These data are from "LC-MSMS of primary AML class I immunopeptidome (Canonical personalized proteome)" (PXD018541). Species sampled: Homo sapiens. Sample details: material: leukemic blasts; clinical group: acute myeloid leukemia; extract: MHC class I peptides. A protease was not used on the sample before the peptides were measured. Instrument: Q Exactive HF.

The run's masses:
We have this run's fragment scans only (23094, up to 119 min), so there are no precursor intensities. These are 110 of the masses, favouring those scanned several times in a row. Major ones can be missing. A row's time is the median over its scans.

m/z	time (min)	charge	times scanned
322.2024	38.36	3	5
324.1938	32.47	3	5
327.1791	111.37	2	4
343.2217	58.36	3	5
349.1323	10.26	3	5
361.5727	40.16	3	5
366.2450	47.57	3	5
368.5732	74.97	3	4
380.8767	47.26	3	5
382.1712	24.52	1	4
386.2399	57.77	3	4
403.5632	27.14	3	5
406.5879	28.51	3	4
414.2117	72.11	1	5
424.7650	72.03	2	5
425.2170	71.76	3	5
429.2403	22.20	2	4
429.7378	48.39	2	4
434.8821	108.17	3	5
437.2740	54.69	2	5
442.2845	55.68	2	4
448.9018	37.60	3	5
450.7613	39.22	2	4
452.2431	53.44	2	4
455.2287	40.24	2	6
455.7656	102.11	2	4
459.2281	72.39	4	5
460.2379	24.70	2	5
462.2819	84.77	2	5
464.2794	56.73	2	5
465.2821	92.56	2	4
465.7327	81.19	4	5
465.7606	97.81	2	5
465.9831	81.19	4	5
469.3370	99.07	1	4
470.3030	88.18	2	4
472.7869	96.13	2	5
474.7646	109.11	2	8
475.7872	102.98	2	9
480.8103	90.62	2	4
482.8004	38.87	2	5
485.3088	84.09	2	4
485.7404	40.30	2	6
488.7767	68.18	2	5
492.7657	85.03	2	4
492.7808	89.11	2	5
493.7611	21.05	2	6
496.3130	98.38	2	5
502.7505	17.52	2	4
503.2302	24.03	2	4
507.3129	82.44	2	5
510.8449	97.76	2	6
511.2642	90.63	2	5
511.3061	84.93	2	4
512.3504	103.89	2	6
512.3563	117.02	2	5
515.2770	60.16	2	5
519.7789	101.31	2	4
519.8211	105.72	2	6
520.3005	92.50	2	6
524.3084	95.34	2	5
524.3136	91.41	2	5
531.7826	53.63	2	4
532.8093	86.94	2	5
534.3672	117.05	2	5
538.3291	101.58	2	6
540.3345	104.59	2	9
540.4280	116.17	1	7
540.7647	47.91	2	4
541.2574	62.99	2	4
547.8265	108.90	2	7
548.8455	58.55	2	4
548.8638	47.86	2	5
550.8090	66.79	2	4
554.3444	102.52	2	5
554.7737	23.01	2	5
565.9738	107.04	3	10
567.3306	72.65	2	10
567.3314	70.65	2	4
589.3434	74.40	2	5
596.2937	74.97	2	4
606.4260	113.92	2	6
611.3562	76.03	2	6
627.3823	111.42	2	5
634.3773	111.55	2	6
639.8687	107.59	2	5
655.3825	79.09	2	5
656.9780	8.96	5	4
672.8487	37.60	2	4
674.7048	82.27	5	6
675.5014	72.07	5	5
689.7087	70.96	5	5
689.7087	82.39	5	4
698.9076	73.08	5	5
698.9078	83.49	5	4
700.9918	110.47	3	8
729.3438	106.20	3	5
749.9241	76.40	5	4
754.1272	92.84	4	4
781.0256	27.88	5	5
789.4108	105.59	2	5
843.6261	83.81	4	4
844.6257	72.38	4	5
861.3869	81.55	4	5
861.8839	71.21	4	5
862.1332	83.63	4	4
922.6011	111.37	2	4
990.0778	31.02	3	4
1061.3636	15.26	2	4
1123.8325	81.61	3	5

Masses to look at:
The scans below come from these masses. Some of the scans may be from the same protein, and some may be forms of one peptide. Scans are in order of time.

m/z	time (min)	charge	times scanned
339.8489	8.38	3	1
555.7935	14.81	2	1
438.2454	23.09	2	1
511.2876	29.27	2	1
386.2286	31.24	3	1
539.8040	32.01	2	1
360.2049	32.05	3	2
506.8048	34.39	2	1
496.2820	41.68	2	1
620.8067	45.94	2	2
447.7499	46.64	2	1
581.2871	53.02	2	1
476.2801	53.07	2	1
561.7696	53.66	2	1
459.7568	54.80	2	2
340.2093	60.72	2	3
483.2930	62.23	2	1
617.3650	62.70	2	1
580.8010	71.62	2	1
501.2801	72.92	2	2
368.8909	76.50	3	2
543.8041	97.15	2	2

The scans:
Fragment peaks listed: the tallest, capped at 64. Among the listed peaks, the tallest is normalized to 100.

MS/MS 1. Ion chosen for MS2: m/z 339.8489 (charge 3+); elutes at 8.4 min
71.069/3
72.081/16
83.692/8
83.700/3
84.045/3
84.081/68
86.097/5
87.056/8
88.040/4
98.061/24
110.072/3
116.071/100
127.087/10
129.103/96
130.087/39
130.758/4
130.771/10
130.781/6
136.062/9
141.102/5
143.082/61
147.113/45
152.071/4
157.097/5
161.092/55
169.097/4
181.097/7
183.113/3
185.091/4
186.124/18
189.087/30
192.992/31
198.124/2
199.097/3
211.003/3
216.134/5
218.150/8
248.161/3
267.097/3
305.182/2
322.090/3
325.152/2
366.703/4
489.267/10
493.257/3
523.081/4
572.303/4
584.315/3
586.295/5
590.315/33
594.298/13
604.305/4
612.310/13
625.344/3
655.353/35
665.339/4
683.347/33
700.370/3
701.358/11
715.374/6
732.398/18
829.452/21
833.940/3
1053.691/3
Interpreted peaks: 147.113 [y1] | 218.150 [y2] | 305.182 [y3] | 489.267 [y5] | 732.398 [y7] | 366.703 [y7++] | 829.452 [y8] | 189.087 [b2] | 129.103 [y1-H2O] | 130.087 [y1-NH3] | 715.374 [y7-NH3] | 161.092 [a2] | 612.310 [int. PSRPSS] | 84.081 [Imm-K-NH3]
Candidate sequences:
#1 STPSRPSSAK [very high, 99%]
From: Microtubule-associated protein RP/EB family member 2 (MAPRE2, Q15555)

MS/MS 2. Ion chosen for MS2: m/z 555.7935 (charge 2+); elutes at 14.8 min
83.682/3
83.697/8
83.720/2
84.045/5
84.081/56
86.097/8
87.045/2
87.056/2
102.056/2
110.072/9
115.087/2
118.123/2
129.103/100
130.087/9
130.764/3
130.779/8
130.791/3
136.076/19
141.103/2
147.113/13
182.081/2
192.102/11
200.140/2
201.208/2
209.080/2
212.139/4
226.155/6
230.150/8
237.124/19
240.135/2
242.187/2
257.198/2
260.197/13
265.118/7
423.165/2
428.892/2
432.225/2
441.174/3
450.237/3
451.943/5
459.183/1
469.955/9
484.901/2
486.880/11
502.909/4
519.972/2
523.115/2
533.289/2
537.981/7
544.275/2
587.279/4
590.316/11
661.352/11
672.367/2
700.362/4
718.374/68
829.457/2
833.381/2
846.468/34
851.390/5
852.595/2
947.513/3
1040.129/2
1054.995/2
Interpreted peaks: 147.113 [y1] | 260.197 [y2] | 533.289 [y5] | 590.316 [y6] | 661.352 [y7] | 718.374 [y8] | 846.468 [y9] | 947.513 [y10] | 265.118 [b2] | 450.237 [b4] | 851.390 [b9] | 129.103 [y1-H2O] | 130.087 [y1-NH3] | 242.187 [y2-H2O] | 700.362 [y8-H2O] | 432.225 [b4-H2O] | 833.381 [b9-H2O] | 237.124 [a2] | 212.139 [int. TK-H2O] | 230.150 [int. TK] | 84.045 [Imm-E-H2O] | 84.081 [Imm-K-NH3] | 86.097 [Imm-L/I] | 102.056 [Imm-E] | 136.076 [Imm-Y]
Candidate sequences:
#1 YTKGAGSGELK [very high, 99%]
From: Filamin-A (FLNA, P21333)

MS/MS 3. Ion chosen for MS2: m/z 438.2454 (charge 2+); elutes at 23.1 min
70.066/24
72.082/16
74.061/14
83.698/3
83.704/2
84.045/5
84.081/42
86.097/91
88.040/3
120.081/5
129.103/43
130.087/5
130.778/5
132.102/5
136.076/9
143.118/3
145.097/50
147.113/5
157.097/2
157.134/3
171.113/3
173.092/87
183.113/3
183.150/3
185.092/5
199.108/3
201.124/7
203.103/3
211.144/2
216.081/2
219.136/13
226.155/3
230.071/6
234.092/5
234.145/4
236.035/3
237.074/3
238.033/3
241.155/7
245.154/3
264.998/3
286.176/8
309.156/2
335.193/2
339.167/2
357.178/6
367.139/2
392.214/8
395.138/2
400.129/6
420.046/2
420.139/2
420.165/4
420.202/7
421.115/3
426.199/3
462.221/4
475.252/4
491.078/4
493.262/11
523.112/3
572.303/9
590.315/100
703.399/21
Interpreted peaks: 147.113 [y1] | 234.145 [y2] | 335.193 [y3] | 392.214 [y4] | 493.262 [y5] | 590.315 [y6] | 703.399 [y7] | 173.092 [b2] | 286.176 [b3] | 129.103 [y1-H2O] | 130.087 [y1-NH3] | 475.252 [y5-H2O] | 572.303 [y6-H2O] | 74.061 [a1] | 145.097 [a2] | 171.113 [int. PT-CO] | 183.150 [int. LP-CO] | 199.108 [int. PT] | 211.144 [int. LP] | 357.178 [int. PTGT] | 70.066 [Imm-P] | 84.081 [Imm-K-NH3] | 86.097 [Imm-L/I]
Candidate sequences:
#1 TALPTGTSK [very high, 99%]
From: E3 ubiquitin-protein ligase SIAH1 (SIAH1, Q8IUQ4)

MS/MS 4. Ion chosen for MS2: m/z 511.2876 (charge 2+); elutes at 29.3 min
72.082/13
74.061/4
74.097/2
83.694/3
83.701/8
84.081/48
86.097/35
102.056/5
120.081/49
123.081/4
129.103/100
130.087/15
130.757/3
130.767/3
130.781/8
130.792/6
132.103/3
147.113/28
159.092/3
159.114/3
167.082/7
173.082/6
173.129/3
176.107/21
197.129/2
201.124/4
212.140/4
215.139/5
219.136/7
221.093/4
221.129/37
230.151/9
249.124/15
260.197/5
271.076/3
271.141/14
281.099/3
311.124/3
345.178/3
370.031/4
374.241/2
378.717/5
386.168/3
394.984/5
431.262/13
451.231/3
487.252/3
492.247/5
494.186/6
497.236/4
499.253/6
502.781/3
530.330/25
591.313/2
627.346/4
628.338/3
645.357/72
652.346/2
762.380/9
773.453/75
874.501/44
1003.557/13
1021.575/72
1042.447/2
Interpreted peaks: 147.113 [y1] | 260.197 [y2] | 374.241 [y3] | 431.262 [y4] | 530.330 [y5] | 645.357 [y6] | 773.453 [y7] | 874.501 [y8] | 249.124 [b2] | 492.247 [b4] | 591.313 [b5] | 762.380 [b7] | 129.103 [y1-H2O] | 130.087 [y1-NH3] | 627.346 [y6-H2O] | 378.717 [y7-NH3++] | 221.129 [a2] | 502.781 [p-NH3++] | 1021.575 [p] | 212.140 [int. TK-H2O] | 230.151 [int. TK] | 271.141 [int. VGN] | 345.178 [int. TKD] | 386.168 [int. DVGN] | 72.082 [Imm-V] | 74.061 [Imm-T] | 84.081 [Imm-K-NH3] | 86.097 [Imm-L/I] | 120.081 [Imm-F]
Candidate sequences:
#1 FTKDVGNIK [very high, 99%]
From: Guanine nucleotide exchange factor MSS4 (RABIF, P47224)

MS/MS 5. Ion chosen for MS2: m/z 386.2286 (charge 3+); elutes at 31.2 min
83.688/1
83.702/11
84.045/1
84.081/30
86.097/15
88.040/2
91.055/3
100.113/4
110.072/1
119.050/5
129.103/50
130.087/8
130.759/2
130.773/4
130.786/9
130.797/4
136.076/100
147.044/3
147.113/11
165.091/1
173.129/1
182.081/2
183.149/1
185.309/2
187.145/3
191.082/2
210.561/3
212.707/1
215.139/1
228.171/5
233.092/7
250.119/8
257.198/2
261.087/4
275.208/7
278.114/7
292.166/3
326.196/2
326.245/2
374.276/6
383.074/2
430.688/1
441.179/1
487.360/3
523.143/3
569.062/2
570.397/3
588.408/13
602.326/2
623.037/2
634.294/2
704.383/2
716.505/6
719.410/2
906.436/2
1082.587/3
Interpreted peaks: 147.113 [y1] | 275.208 [y2] | 374.276 [y3] | 487.360 [y4] | 588.408 [y5] | 716.505 [y6] | 278.114 [b2] | 441.179 [b3] | 129.103 [y1-H2O] | 130.087 [y1-NH3] | 257.198 [y2-H2O] | 570.397 [y5-H2O] | 261.087 [b2-NH3] | 250.119 [a2] | 187.145 [int. TI-CO] | 215.139 [int. TI] | 228.171 [int. VK] | 292.166 [int. YK] | 84.081 [Imm-K-NH3] | 86.097 [Imm-L/I] | 136.076 [Imm-Y]
Candidate sequences:
#1 YNYKTIVKK [very high, 99%]
From: Zinc finger protein 770 (ZNF770, Q6IQ21)

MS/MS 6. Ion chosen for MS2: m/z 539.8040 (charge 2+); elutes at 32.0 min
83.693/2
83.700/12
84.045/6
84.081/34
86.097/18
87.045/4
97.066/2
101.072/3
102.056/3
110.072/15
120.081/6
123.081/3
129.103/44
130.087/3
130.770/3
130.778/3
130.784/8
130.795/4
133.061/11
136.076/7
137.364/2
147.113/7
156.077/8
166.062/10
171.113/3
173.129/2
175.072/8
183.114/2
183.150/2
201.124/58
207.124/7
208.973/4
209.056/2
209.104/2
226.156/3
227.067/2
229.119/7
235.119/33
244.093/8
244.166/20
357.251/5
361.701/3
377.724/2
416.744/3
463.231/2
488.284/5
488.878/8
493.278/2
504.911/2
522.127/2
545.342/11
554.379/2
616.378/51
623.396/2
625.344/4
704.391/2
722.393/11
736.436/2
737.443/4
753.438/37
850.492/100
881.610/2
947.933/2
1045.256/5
Interpreted peaks: 147.113 [y1] | 545.342 [y4] | 616.378 [y5] | 753.438 [y6] | 850.492 [y7] | 229.119 [b2] | 463.231 [b4] | 129.103 [y1-H2O] | 130.087 [y1-NH3] | 416.744 [y7-H2O++] | 201.124 [a2] | 207.124 [int. PH-CO] | 209.104 [int. HA] | 235.119 [int. PH] | 704.391 [int. PHALRE] | 84.045 [Imm-E-H2O] | 84.081 [Imm-K-NH3] | 86.097 [Imm-L/I] | 102.056 [Imm-E] | 110.072 [Imm-H]
Candidate sequences:
#1 DIPHALREK [very high, 99%]
From: Eukaryotic translation initiation factor 3 subunit E (EIF3E, P60228)

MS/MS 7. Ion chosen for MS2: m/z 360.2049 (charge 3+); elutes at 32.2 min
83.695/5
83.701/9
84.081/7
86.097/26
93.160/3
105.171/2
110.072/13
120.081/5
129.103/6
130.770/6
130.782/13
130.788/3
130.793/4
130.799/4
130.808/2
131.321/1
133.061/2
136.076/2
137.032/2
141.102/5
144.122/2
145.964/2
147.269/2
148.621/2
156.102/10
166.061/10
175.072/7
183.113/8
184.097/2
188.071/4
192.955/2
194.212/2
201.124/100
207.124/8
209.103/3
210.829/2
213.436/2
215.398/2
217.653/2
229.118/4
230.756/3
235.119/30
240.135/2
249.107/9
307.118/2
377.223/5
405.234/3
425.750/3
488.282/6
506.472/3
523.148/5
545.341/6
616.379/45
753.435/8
Same neutral mass as scan 6, at another charge and at about the same time. Recurring here: that scan's b2, y4, y5 and y6.
Interpreted peaks: 545.341 [y4] | 616.379 [y5] | 753.435 [y6] | 377.223 [y6++] | 425.750 [y7++] | 229.118 [b2] | 129.103 [y1-H2O] | 201.124 [a2] | 207.124 [int. PH-CO] | 209.103 [int. HA] | 235.119 [int. PH] | 84.081 [Imm-K-NH3] | 86.097 [Imm-L/I] | 110.072 [Imm-H]
Candidate sequences:
#1 DIPHALREK [high, 95%]
From: Eukaryotic translation initiation factor 3 subunit E (EIF3E, P60228)

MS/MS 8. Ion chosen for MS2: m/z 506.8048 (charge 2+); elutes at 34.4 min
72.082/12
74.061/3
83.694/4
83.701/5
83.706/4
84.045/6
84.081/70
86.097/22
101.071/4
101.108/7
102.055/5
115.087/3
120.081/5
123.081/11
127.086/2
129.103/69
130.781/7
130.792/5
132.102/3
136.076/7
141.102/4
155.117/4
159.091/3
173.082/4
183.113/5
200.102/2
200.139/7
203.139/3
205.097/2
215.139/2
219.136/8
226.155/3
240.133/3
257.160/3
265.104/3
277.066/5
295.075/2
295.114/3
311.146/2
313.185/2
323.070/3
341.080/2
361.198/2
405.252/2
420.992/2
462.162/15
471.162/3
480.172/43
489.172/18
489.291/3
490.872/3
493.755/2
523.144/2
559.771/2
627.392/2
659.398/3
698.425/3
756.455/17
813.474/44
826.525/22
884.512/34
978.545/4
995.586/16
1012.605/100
Interpreted peaks: 205.097 [y1] | 361.198 [y2] | 489.291 [y3] | 659.398 [y5] | 756.455 [y6] | 813.474 [y7] | 884.512 [y8] | 200.139 [b2] | 257.160 [b3] | 183.113 [b2-NH3] | 240.133 [b3-NH3] | 101.108 [a1] | 1012.605 [p] | 84.081 [Imm-K-NH3] | 86.097 [Imm-L/I] | 159.091 [Imm-W]
Candidate sequences:
#1 KAGPGLKRW [very high, 99%]
From: Membrane-bound acylglycerophosphatidylinositol O-acyltransferase MBOAT7 (MBOAT7, Q96N66)

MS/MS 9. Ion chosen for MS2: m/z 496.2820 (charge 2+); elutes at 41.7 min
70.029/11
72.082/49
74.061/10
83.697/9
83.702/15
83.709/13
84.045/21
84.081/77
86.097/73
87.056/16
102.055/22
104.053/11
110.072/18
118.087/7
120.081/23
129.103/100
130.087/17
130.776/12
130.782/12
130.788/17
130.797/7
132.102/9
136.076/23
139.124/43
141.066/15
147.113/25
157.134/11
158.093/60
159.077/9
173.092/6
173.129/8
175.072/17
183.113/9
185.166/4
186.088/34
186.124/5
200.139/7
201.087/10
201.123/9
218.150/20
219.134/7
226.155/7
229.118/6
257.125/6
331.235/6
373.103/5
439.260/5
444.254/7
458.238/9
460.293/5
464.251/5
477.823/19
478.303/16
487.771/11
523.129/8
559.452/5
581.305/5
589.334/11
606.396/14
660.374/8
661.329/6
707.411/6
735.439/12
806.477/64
Interpreted peaks: 147.113 [y1] | 218.150 [y2] | 331.235 [y3] | 478.303 [y4] | 606.396 [y5] | 735.439 [y6] | 806.477 [y7] | 439.260 [y8++] | 186.088 [b2] | 257.125 [b3] | 661.329 [b6] | 129.103 [y1-H2O] | 130.087 [y1-NH3] | 200.139 [y2-H2O] | 201.123 [y2-NH3] | 460.293 [y4-H2O] | 87.056 [a1] | 158.093 [a2] | 487.771 [p-NH3++] | 84.045 [Imm-E-H2O] | 84.081 [Imm-K-NH3] | 86.097 [Imm-L/I] | 102.055 [Imm-E] | 120.081 [Imm-F]
Candidate sequences:
#1 NAAEKFLAK [very high, 99%]
From: Interferon-inducible double-stranded RNA-dependent protein kinase activator A (PRKRA, O75569)

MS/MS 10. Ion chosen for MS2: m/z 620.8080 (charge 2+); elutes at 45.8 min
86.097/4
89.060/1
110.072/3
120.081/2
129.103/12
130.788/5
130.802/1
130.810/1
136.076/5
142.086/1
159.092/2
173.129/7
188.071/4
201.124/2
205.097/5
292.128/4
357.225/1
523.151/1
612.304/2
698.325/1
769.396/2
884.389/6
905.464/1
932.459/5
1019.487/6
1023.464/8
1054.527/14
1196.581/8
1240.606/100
Interpreted peaks: 205.097 [y1] | 292.128 [y2] | 698.325 [y5] | 884.389 [y7] | 201.124 [b2] | 357.225 [b3] | 1023.464 [y8-NH3] | 769.396 [b7-NH3] | 932.459 [b8-NH3] | 1019.487 [b9-NH3] | 173.129 [a2] | 1240.606 [p] | 136.076 [Imm-Y] | 159.092 [Imm-W]
Candidate sequences:
#1 TVRGERSYSW [very high, 99%]
From: Microtubule-associated protein RP/EB family member 2 (MAPRE2, Q15555)

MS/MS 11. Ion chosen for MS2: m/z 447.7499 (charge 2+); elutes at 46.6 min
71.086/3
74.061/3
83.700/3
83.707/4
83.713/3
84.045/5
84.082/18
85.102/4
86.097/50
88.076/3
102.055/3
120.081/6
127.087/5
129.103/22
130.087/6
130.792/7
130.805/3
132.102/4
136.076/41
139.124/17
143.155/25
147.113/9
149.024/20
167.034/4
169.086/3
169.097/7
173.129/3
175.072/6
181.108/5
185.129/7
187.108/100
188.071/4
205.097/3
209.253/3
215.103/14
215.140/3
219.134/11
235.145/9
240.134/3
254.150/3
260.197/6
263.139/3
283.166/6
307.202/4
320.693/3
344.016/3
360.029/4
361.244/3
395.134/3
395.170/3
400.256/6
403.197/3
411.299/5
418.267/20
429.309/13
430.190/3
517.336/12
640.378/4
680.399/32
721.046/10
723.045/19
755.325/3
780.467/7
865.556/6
Interpreted peaks: 147.113 [y1] | 260.197 [y2] | 361.244 [y3] | 418.267 [y4] | 517.336 [y5] | 680.399 [y6] | 215.103 [b2] | 129.103 [y1-H2O] | 130.087 [y1-NH3] | 400.256 [y4-H2O] | 187.108 [a2] | 215.140 [int. TL] | 235.145 [int. VY-CO] | 263.139 [int. VY] | 74.061 [Imm-T] | 84.082 [Imm-K-NH3] | 86.097 [Imm-L/I] | 136.076 [Imm-Y]
Candidate sequences:
#1 DVYVGTLK [very high, 99%]
From: Zinc transporter 7 (SLC30A7, Q8NEW0)

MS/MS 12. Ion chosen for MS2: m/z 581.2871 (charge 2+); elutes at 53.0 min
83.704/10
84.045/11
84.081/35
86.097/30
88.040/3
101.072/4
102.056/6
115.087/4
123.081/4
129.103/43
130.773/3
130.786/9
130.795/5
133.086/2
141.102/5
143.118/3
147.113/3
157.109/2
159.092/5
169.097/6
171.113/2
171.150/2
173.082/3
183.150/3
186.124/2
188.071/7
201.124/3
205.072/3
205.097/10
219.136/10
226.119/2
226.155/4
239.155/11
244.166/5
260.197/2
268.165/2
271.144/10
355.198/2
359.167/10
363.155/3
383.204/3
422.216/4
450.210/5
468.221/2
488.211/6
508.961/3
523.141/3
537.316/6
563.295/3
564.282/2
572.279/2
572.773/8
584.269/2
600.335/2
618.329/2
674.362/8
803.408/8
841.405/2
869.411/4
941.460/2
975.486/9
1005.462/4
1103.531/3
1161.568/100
Interpreted peaks: 205.097 [y1] | 674.362 [y5] | 803.408 [y6] | 1005.462 [y8] | 359.167 [b3] | 488.211 [b4] | 584.269 [b5-NH3] | 869.411 [b7-NH3] | 572.279 [p-H2O++] | 572.773 [p-NH3++] | 1161.568 [p] | 84.045 [Imm-E-H2O] | 86.097 [Imm-L/I] | 88.040 [Imm-D] | 102.056 [Imm-E] | 159.092 [Imm-W]
Candidate sequences:
#1 RSDELREAW [very high, 98%]
From: Glucose-6-phosphate 1-dehydrogenase (G6PD, P11413)

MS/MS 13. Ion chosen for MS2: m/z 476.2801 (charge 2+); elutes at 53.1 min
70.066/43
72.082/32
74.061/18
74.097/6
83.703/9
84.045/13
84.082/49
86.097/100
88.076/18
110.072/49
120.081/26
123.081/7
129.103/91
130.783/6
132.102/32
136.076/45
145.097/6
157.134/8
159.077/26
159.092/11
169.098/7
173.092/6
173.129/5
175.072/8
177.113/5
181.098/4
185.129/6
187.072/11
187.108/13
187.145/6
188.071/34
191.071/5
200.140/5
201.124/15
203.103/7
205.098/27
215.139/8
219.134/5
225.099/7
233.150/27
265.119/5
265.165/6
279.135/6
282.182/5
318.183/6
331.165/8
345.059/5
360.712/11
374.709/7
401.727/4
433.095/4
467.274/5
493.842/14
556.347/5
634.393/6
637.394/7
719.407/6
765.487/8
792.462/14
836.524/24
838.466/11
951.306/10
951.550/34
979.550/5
Interpreted peaks: 132.102 [y1] | 233.150 [y2] | 637.394 [y5] | 765.487 [y6] | 836.524 [y7] | 187.072 [b2] | 556.347 [b5] | 719.407 [b6] | 215.139 [y2-H2O] | 401.727 [b7-H2O++] | 159.077 [a2] | 467.274 [p-H2O++] | 951.550 [p] | 74.061 [Imm-T] | 84.082 [Imm-K-NH3] | 86.097 [Imm-L/I] | 136.076 [Imm-Y]
Candidate sequences:
#1 DAKKLYTL [very high, 99%]
From: Gametogenetin-binding protein 2 (GGNBP2, Q9H3C7)

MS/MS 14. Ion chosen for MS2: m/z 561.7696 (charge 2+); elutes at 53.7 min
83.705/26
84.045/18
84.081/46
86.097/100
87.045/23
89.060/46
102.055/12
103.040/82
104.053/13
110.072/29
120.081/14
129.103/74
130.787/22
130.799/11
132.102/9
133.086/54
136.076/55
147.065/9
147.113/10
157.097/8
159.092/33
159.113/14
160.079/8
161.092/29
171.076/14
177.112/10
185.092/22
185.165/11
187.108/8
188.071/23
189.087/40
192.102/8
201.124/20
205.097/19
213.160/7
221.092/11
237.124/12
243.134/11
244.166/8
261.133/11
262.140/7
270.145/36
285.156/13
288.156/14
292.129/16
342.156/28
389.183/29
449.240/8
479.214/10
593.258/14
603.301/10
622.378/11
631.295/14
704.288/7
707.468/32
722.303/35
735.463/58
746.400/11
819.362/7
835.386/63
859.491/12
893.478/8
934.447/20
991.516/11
Interpreted peaks: 205.097 [y1] | 342.156 [y2] | 479.214 [y3] | 593.258 [y4] | 722.303 [y5] | 835.386 [y6] | 934.447 [y7] | 189.087 [b2] | 288.156 [b3] | 704.288 [y5-H2O] | 171.076 [b2-H2O] | 270.145 [b3-H2O] | 161.092 [a2] | 84.045 [Imm-E-H2O] | 86.097 [Imm-L/I] | 102.055 [Imm-E] | 110.072 [Imm-H] | 159.092 [Imm-W]
Candidate sequences:
#1 TSVLENHHW [very high, 99%]
From: High affinity 3',5'-cyclic-AMP phosphodiesterase 7A (PDE7A, Q13946)

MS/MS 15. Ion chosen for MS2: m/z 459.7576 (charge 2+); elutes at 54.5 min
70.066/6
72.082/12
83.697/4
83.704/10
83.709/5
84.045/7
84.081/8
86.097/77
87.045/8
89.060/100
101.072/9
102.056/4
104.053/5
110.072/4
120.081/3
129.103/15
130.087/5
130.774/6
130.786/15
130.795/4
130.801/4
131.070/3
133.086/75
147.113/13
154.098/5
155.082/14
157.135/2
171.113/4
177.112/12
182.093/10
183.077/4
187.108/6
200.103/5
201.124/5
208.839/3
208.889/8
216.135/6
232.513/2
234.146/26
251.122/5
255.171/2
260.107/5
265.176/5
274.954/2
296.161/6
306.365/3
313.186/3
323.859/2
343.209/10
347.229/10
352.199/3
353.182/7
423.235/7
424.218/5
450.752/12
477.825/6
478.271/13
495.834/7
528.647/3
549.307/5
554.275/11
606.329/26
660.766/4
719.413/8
Interpreted peaks: 147.113 [y1] | 234.146 [y2] | 347.229 [y3] | 478.271 [y4] | 549.307 [y5] | 606.329 [y6] | 719.413 [y7] | 200.103 [b2] | 313.186 [b3] | 129.103 [y1-H2O] | 130.087 [y1-NH3] | 216.135 [y2-H2O] | 182.093 [b2-H2O] | 183.077 [b2-NH3] | 296.161 [b3-NH3] | 352.199 [b4-H2O] | 353.182 [b4-NH3] | 423.235 [b5-H2O] | 424.218 [b5-NH3] | 554.275 [b6-H2O] | 101.072 [a1] | 450.752 [p-H2O++] | 171.113 [int. LG] | 201.124 [int. LS] | 260.107 [int. GAM] | 84.045 [Imm-Q-NH3] | 84.081 [Imm-K-NH3] | 86.097 [Imm-L/I] | 104.053 [Imm-M]
Candidate sequences:
#1 QALGAMLSK [very high, 99%]
From: Negative elongation factor C/D (NELFCD, Q8IXH7)

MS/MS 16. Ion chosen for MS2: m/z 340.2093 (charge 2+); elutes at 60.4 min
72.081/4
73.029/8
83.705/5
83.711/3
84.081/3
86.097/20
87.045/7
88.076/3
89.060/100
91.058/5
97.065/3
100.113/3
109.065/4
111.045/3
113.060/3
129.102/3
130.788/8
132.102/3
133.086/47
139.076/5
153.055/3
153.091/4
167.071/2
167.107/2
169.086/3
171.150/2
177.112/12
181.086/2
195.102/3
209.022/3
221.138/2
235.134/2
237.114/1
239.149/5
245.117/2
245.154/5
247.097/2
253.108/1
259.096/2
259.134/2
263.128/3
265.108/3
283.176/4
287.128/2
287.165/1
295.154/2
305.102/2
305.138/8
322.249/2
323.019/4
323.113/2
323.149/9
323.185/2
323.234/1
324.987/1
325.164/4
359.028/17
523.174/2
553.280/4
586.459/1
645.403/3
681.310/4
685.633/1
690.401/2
Interpreted peaks: no ion series assigned
Candidate sequences: unknown

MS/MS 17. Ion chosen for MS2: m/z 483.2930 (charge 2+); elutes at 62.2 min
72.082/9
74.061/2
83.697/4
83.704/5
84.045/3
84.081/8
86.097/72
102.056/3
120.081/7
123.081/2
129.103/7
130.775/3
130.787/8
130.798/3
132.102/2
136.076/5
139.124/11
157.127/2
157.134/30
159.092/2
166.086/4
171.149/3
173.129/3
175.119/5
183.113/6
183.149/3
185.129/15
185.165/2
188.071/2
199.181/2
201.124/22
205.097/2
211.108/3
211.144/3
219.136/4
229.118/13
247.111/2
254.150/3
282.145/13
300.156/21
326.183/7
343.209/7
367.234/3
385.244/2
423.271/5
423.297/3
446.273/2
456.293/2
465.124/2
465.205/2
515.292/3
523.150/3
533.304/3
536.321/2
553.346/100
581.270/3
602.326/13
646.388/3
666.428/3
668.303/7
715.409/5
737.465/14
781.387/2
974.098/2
Interpreted peaks: 175.119 [y1] | 343.209 [y3] | 456.293 [y4] | 553.346 [y5] | 666.428 [y6] | 737.465 [y7] | 229.118 [b2] | 300.156 [b3] | 326.183 [y3-NH3] | 536.321 [y5-NH3] | 211.108 [b2-H2O] | 282.145 [b3-H2O] | 102.056 [a1] | 201.124 [a2] | 157.134 [int. AI-CO] | 183.149 [int. IP-CO] | 185.129 [int. AI] | 211.144 [int. IP] | 72.082 [Imm-V] | 84.045 [Imm-E-H2O] | 86.097 [Imm-L/I]
Candidate sequences:
#1 EVAIPLPAR [very high, 99%]
From: Alpha-ketoglutarate-dependent dioxygenase alkB homolog 4 (ALKBH4, Q9NXW9)

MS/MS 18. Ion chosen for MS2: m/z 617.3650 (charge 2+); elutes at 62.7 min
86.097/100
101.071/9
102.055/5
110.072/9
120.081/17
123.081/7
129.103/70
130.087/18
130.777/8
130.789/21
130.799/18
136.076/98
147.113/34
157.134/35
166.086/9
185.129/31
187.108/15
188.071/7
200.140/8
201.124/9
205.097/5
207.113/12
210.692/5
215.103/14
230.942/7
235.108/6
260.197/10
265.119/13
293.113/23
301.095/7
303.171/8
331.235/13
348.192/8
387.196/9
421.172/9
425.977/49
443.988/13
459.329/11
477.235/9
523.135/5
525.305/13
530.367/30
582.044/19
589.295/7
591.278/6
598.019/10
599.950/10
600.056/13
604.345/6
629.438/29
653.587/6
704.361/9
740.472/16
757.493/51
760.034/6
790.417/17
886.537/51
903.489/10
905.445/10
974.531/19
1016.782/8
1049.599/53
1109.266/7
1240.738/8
Interpreted peaks: 147.113 [y1] | 260.197 [y2] | 331.235 [y3] | 459.329 [y4] | 530.367 [y5] | 629.438 [y6] | 757.493 [y7] | 886.537 [y8] | 1049.599 [y9] | 525.305 [y9++] | 185.129 [b2] | 348.192 [b3] | 477.235 [b4] | 704.361 [b6] | 903.489 [b8] | 974.531 [b9] | 129.103 [y1-H2O] | 130.087 [y1-NH3] | 740.472 [y7-NH3] | 157.134 [a2] | 200.140 [int. AK] | 207.113 [int. AY-CO] | 235.108 [int. AY] | 265.119 [int. YE-CO] | 293.113 [int. YE] | 421.172 [int. YEQ] | 86.097 [Imm-L/I] | 101.071 [Imm-Q] | 102.055 [Imm-E] | 136.076 [Imm-Y]
Candidate sequences:
#1 LAYEQVAKALK [very high, 99%]
From: Chloride intracellular channel protein 1 (CLIC1, O00299)

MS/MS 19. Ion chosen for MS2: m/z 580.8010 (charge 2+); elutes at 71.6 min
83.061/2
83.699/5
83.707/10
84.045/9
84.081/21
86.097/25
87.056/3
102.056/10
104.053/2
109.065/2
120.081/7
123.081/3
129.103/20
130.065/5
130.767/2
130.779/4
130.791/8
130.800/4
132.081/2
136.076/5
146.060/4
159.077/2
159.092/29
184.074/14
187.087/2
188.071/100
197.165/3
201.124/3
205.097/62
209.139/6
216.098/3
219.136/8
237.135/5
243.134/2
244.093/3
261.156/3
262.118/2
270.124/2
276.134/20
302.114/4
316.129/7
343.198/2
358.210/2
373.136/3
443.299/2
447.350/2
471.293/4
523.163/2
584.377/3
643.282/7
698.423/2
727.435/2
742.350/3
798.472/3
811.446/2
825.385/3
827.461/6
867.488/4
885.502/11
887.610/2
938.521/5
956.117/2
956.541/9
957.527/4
Interpreted peaks: 205.097 [y1] | 358.210 [b3] | 471.293 [b4] | 584.377 [b5] | 698.423 [b6] | 827.461 [b7] | 187.087 [y1-H2O] | 316.129 [y2-H2O] | 443.299 [a4] | 343.198 [int. TQI] | 373.136 [int. NEE] | 84.045 [Imm-E-H2O] | 84.081 [Imm-K-NH3] | 86.097 [Imm-L/I] | 87.056 [Imm-N] | 102.056 [Imm-E] | 159.092 [Imm-W]
Candidate sequences:
#1 KTQILNEEW [very high, 99%]
From: Histone-lysine N-methyltransferase EZH1 (EZH1, Q92800)

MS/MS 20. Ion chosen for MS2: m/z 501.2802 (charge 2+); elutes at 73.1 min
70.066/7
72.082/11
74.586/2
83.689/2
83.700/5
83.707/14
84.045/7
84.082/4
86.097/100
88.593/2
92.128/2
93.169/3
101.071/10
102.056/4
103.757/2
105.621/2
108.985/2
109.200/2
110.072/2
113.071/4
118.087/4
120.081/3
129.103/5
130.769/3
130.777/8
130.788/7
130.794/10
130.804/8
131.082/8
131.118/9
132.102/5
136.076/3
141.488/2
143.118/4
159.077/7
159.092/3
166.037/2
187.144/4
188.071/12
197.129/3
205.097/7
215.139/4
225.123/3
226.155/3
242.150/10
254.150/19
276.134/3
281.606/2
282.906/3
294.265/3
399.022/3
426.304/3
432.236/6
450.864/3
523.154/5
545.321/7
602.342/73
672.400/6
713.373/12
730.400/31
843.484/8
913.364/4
Interpreted peaks: 205.097 [y1] | 276.134 [y2] | 432.236 [y3] | 545.321 [y4] | 602.342 [y5] | 730.400 [y6] | 843.484 [y7] | 159.077 [b2] | 713.373 [y6-NH3] | 254.150 [b3-H2O] | 131.082 [a2] | 187.144 [int. TL-CO] | 197.129 [int. TL-H2O] | 215.139 [int. TL] | 242.150 [int. LQ] | 84.045 [Imm-Q-NH3] | 86.097 [Imm-L/I] | 101.071 [Imm-Q] | 159.092 [Imm-W]
Candidate sequences:
#1 GTLQGIRAW [very high, 99%]
From: Homeobox protein Nkx-2.3 (NKX2-3, Q8TAU0)

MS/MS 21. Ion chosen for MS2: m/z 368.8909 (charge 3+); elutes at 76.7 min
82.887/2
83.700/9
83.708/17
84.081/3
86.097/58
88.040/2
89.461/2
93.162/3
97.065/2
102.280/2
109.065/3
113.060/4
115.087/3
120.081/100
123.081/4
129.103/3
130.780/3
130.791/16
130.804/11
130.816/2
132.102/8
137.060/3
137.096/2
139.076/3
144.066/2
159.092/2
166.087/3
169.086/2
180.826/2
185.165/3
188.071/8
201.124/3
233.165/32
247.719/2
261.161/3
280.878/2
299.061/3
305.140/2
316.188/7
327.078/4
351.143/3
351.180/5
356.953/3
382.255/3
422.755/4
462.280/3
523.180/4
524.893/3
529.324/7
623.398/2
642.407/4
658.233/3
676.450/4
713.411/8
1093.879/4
Interpreted peaks: no ion series assigned
Candidate sequences: none found

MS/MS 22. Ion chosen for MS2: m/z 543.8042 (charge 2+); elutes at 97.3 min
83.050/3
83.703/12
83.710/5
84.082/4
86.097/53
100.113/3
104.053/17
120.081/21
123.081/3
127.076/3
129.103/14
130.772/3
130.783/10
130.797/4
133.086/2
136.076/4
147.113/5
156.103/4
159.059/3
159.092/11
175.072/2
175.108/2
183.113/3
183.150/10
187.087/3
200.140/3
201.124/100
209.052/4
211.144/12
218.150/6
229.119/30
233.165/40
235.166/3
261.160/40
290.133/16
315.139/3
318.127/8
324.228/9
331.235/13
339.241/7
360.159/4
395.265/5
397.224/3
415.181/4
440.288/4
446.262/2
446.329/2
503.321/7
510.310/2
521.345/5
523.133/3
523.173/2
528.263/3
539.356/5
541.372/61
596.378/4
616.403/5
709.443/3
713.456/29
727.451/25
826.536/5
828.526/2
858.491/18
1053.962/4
Interpreted peaks: 147.113 [y1] | 218.150 [y2] | 331.235 [y3] | 541.372 [y5] | 727.451 [y6] | 858.491 [y7] | 229.119 [b2] | 360.159 [b3] | 129.103 [y1-H2O] | 200.140 [y2-H2O] | 201.124 [a2] | 183.150 [int. PI-CO] | 211.144 [int. PI] | 290.133 [int. MW-CO] | 318.127 [int. MW] | 324.228 [int. PII] | 395.265 [int. PIIA] | 397.224 [int. WPI] | 415.181 [int. MWP] | 510.310 [int. WPII] | 528.263 [int. IMWP] | 84.082 [Imm-K-NH3] | 86.097 [Imm-L/I] | 104.053 [Imm-M] | 159.092 [Imm-W]
Candidate sequences:
#1 DIMWPIIAK [very high, 99%]
From: Bifunctional coenzyme A synthase (COASY, Q13057)

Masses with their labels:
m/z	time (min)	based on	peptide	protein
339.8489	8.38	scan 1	STPSRPSSAK	MAPRE2
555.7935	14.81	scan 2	YTKGAGSGELK	FLNA
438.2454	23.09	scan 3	TALPTGTSK	SIAH1
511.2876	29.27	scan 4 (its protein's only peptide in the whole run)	FTKDVGNIK	RABIF (rests on one peptide)
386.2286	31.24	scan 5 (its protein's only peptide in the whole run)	YNYKTIVKK	ZNF770 (rests on one peptide)
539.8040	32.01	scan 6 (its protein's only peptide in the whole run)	DIPHALREK	EIF3E (rests on one peptide)
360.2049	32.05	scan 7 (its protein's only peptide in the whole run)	DIPHALREK	EIF3E (rests on one peptide)
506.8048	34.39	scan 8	KAGPGLKRW	MBOAT7
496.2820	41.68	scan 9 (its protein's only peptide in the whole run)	NAAEKFLAK	PRKRA (rests on one peptide)
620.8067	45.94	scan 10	TVRGERSYSW	MAPRE2
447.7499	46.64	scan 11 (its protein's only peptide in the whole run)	DVYVGTLK	SLC30A7 (rests on one peptide)
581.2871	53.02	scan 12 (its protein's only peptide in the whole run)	RSDELREAW	G6PD (rests on one peptide)
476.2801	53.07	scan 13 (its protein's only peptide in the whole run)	DAKKLYTL	GGNBP2 (rests on one peptide)
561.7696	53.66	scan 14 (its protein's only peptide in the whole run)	TSVLENHHW	PDE7A (rests on one peptide)
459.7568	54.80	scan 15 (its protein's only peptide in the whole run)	QALGAMLSK	NELFCD (rests on one peptide)
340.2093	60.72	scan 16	unknown	-
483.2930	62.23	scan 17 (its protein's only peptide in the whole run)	EVAIPLPAR	ALKBH4 (rests on one peptide)
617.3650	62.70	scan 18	LAYEQVAKALK	CLIC1
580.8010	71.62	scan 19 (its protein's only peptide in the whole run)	KTQILNEEW	EZH1 (rests on one peptide)
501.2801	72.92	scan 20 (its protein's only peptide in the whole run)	GTLQGIRAW	NKX2-3 (rests on one peptide)
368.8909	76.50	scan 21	unknown	-
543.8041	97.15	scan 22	DIMWPIIAK	COASY

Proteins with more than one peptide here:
- Scans 1 and 10: 2 peptides of Microtubule-associated protein RP/EB family member 2 (MAPRE2, Q15555). These scans cover residues 33-42 and 216-225 of its 327 residues.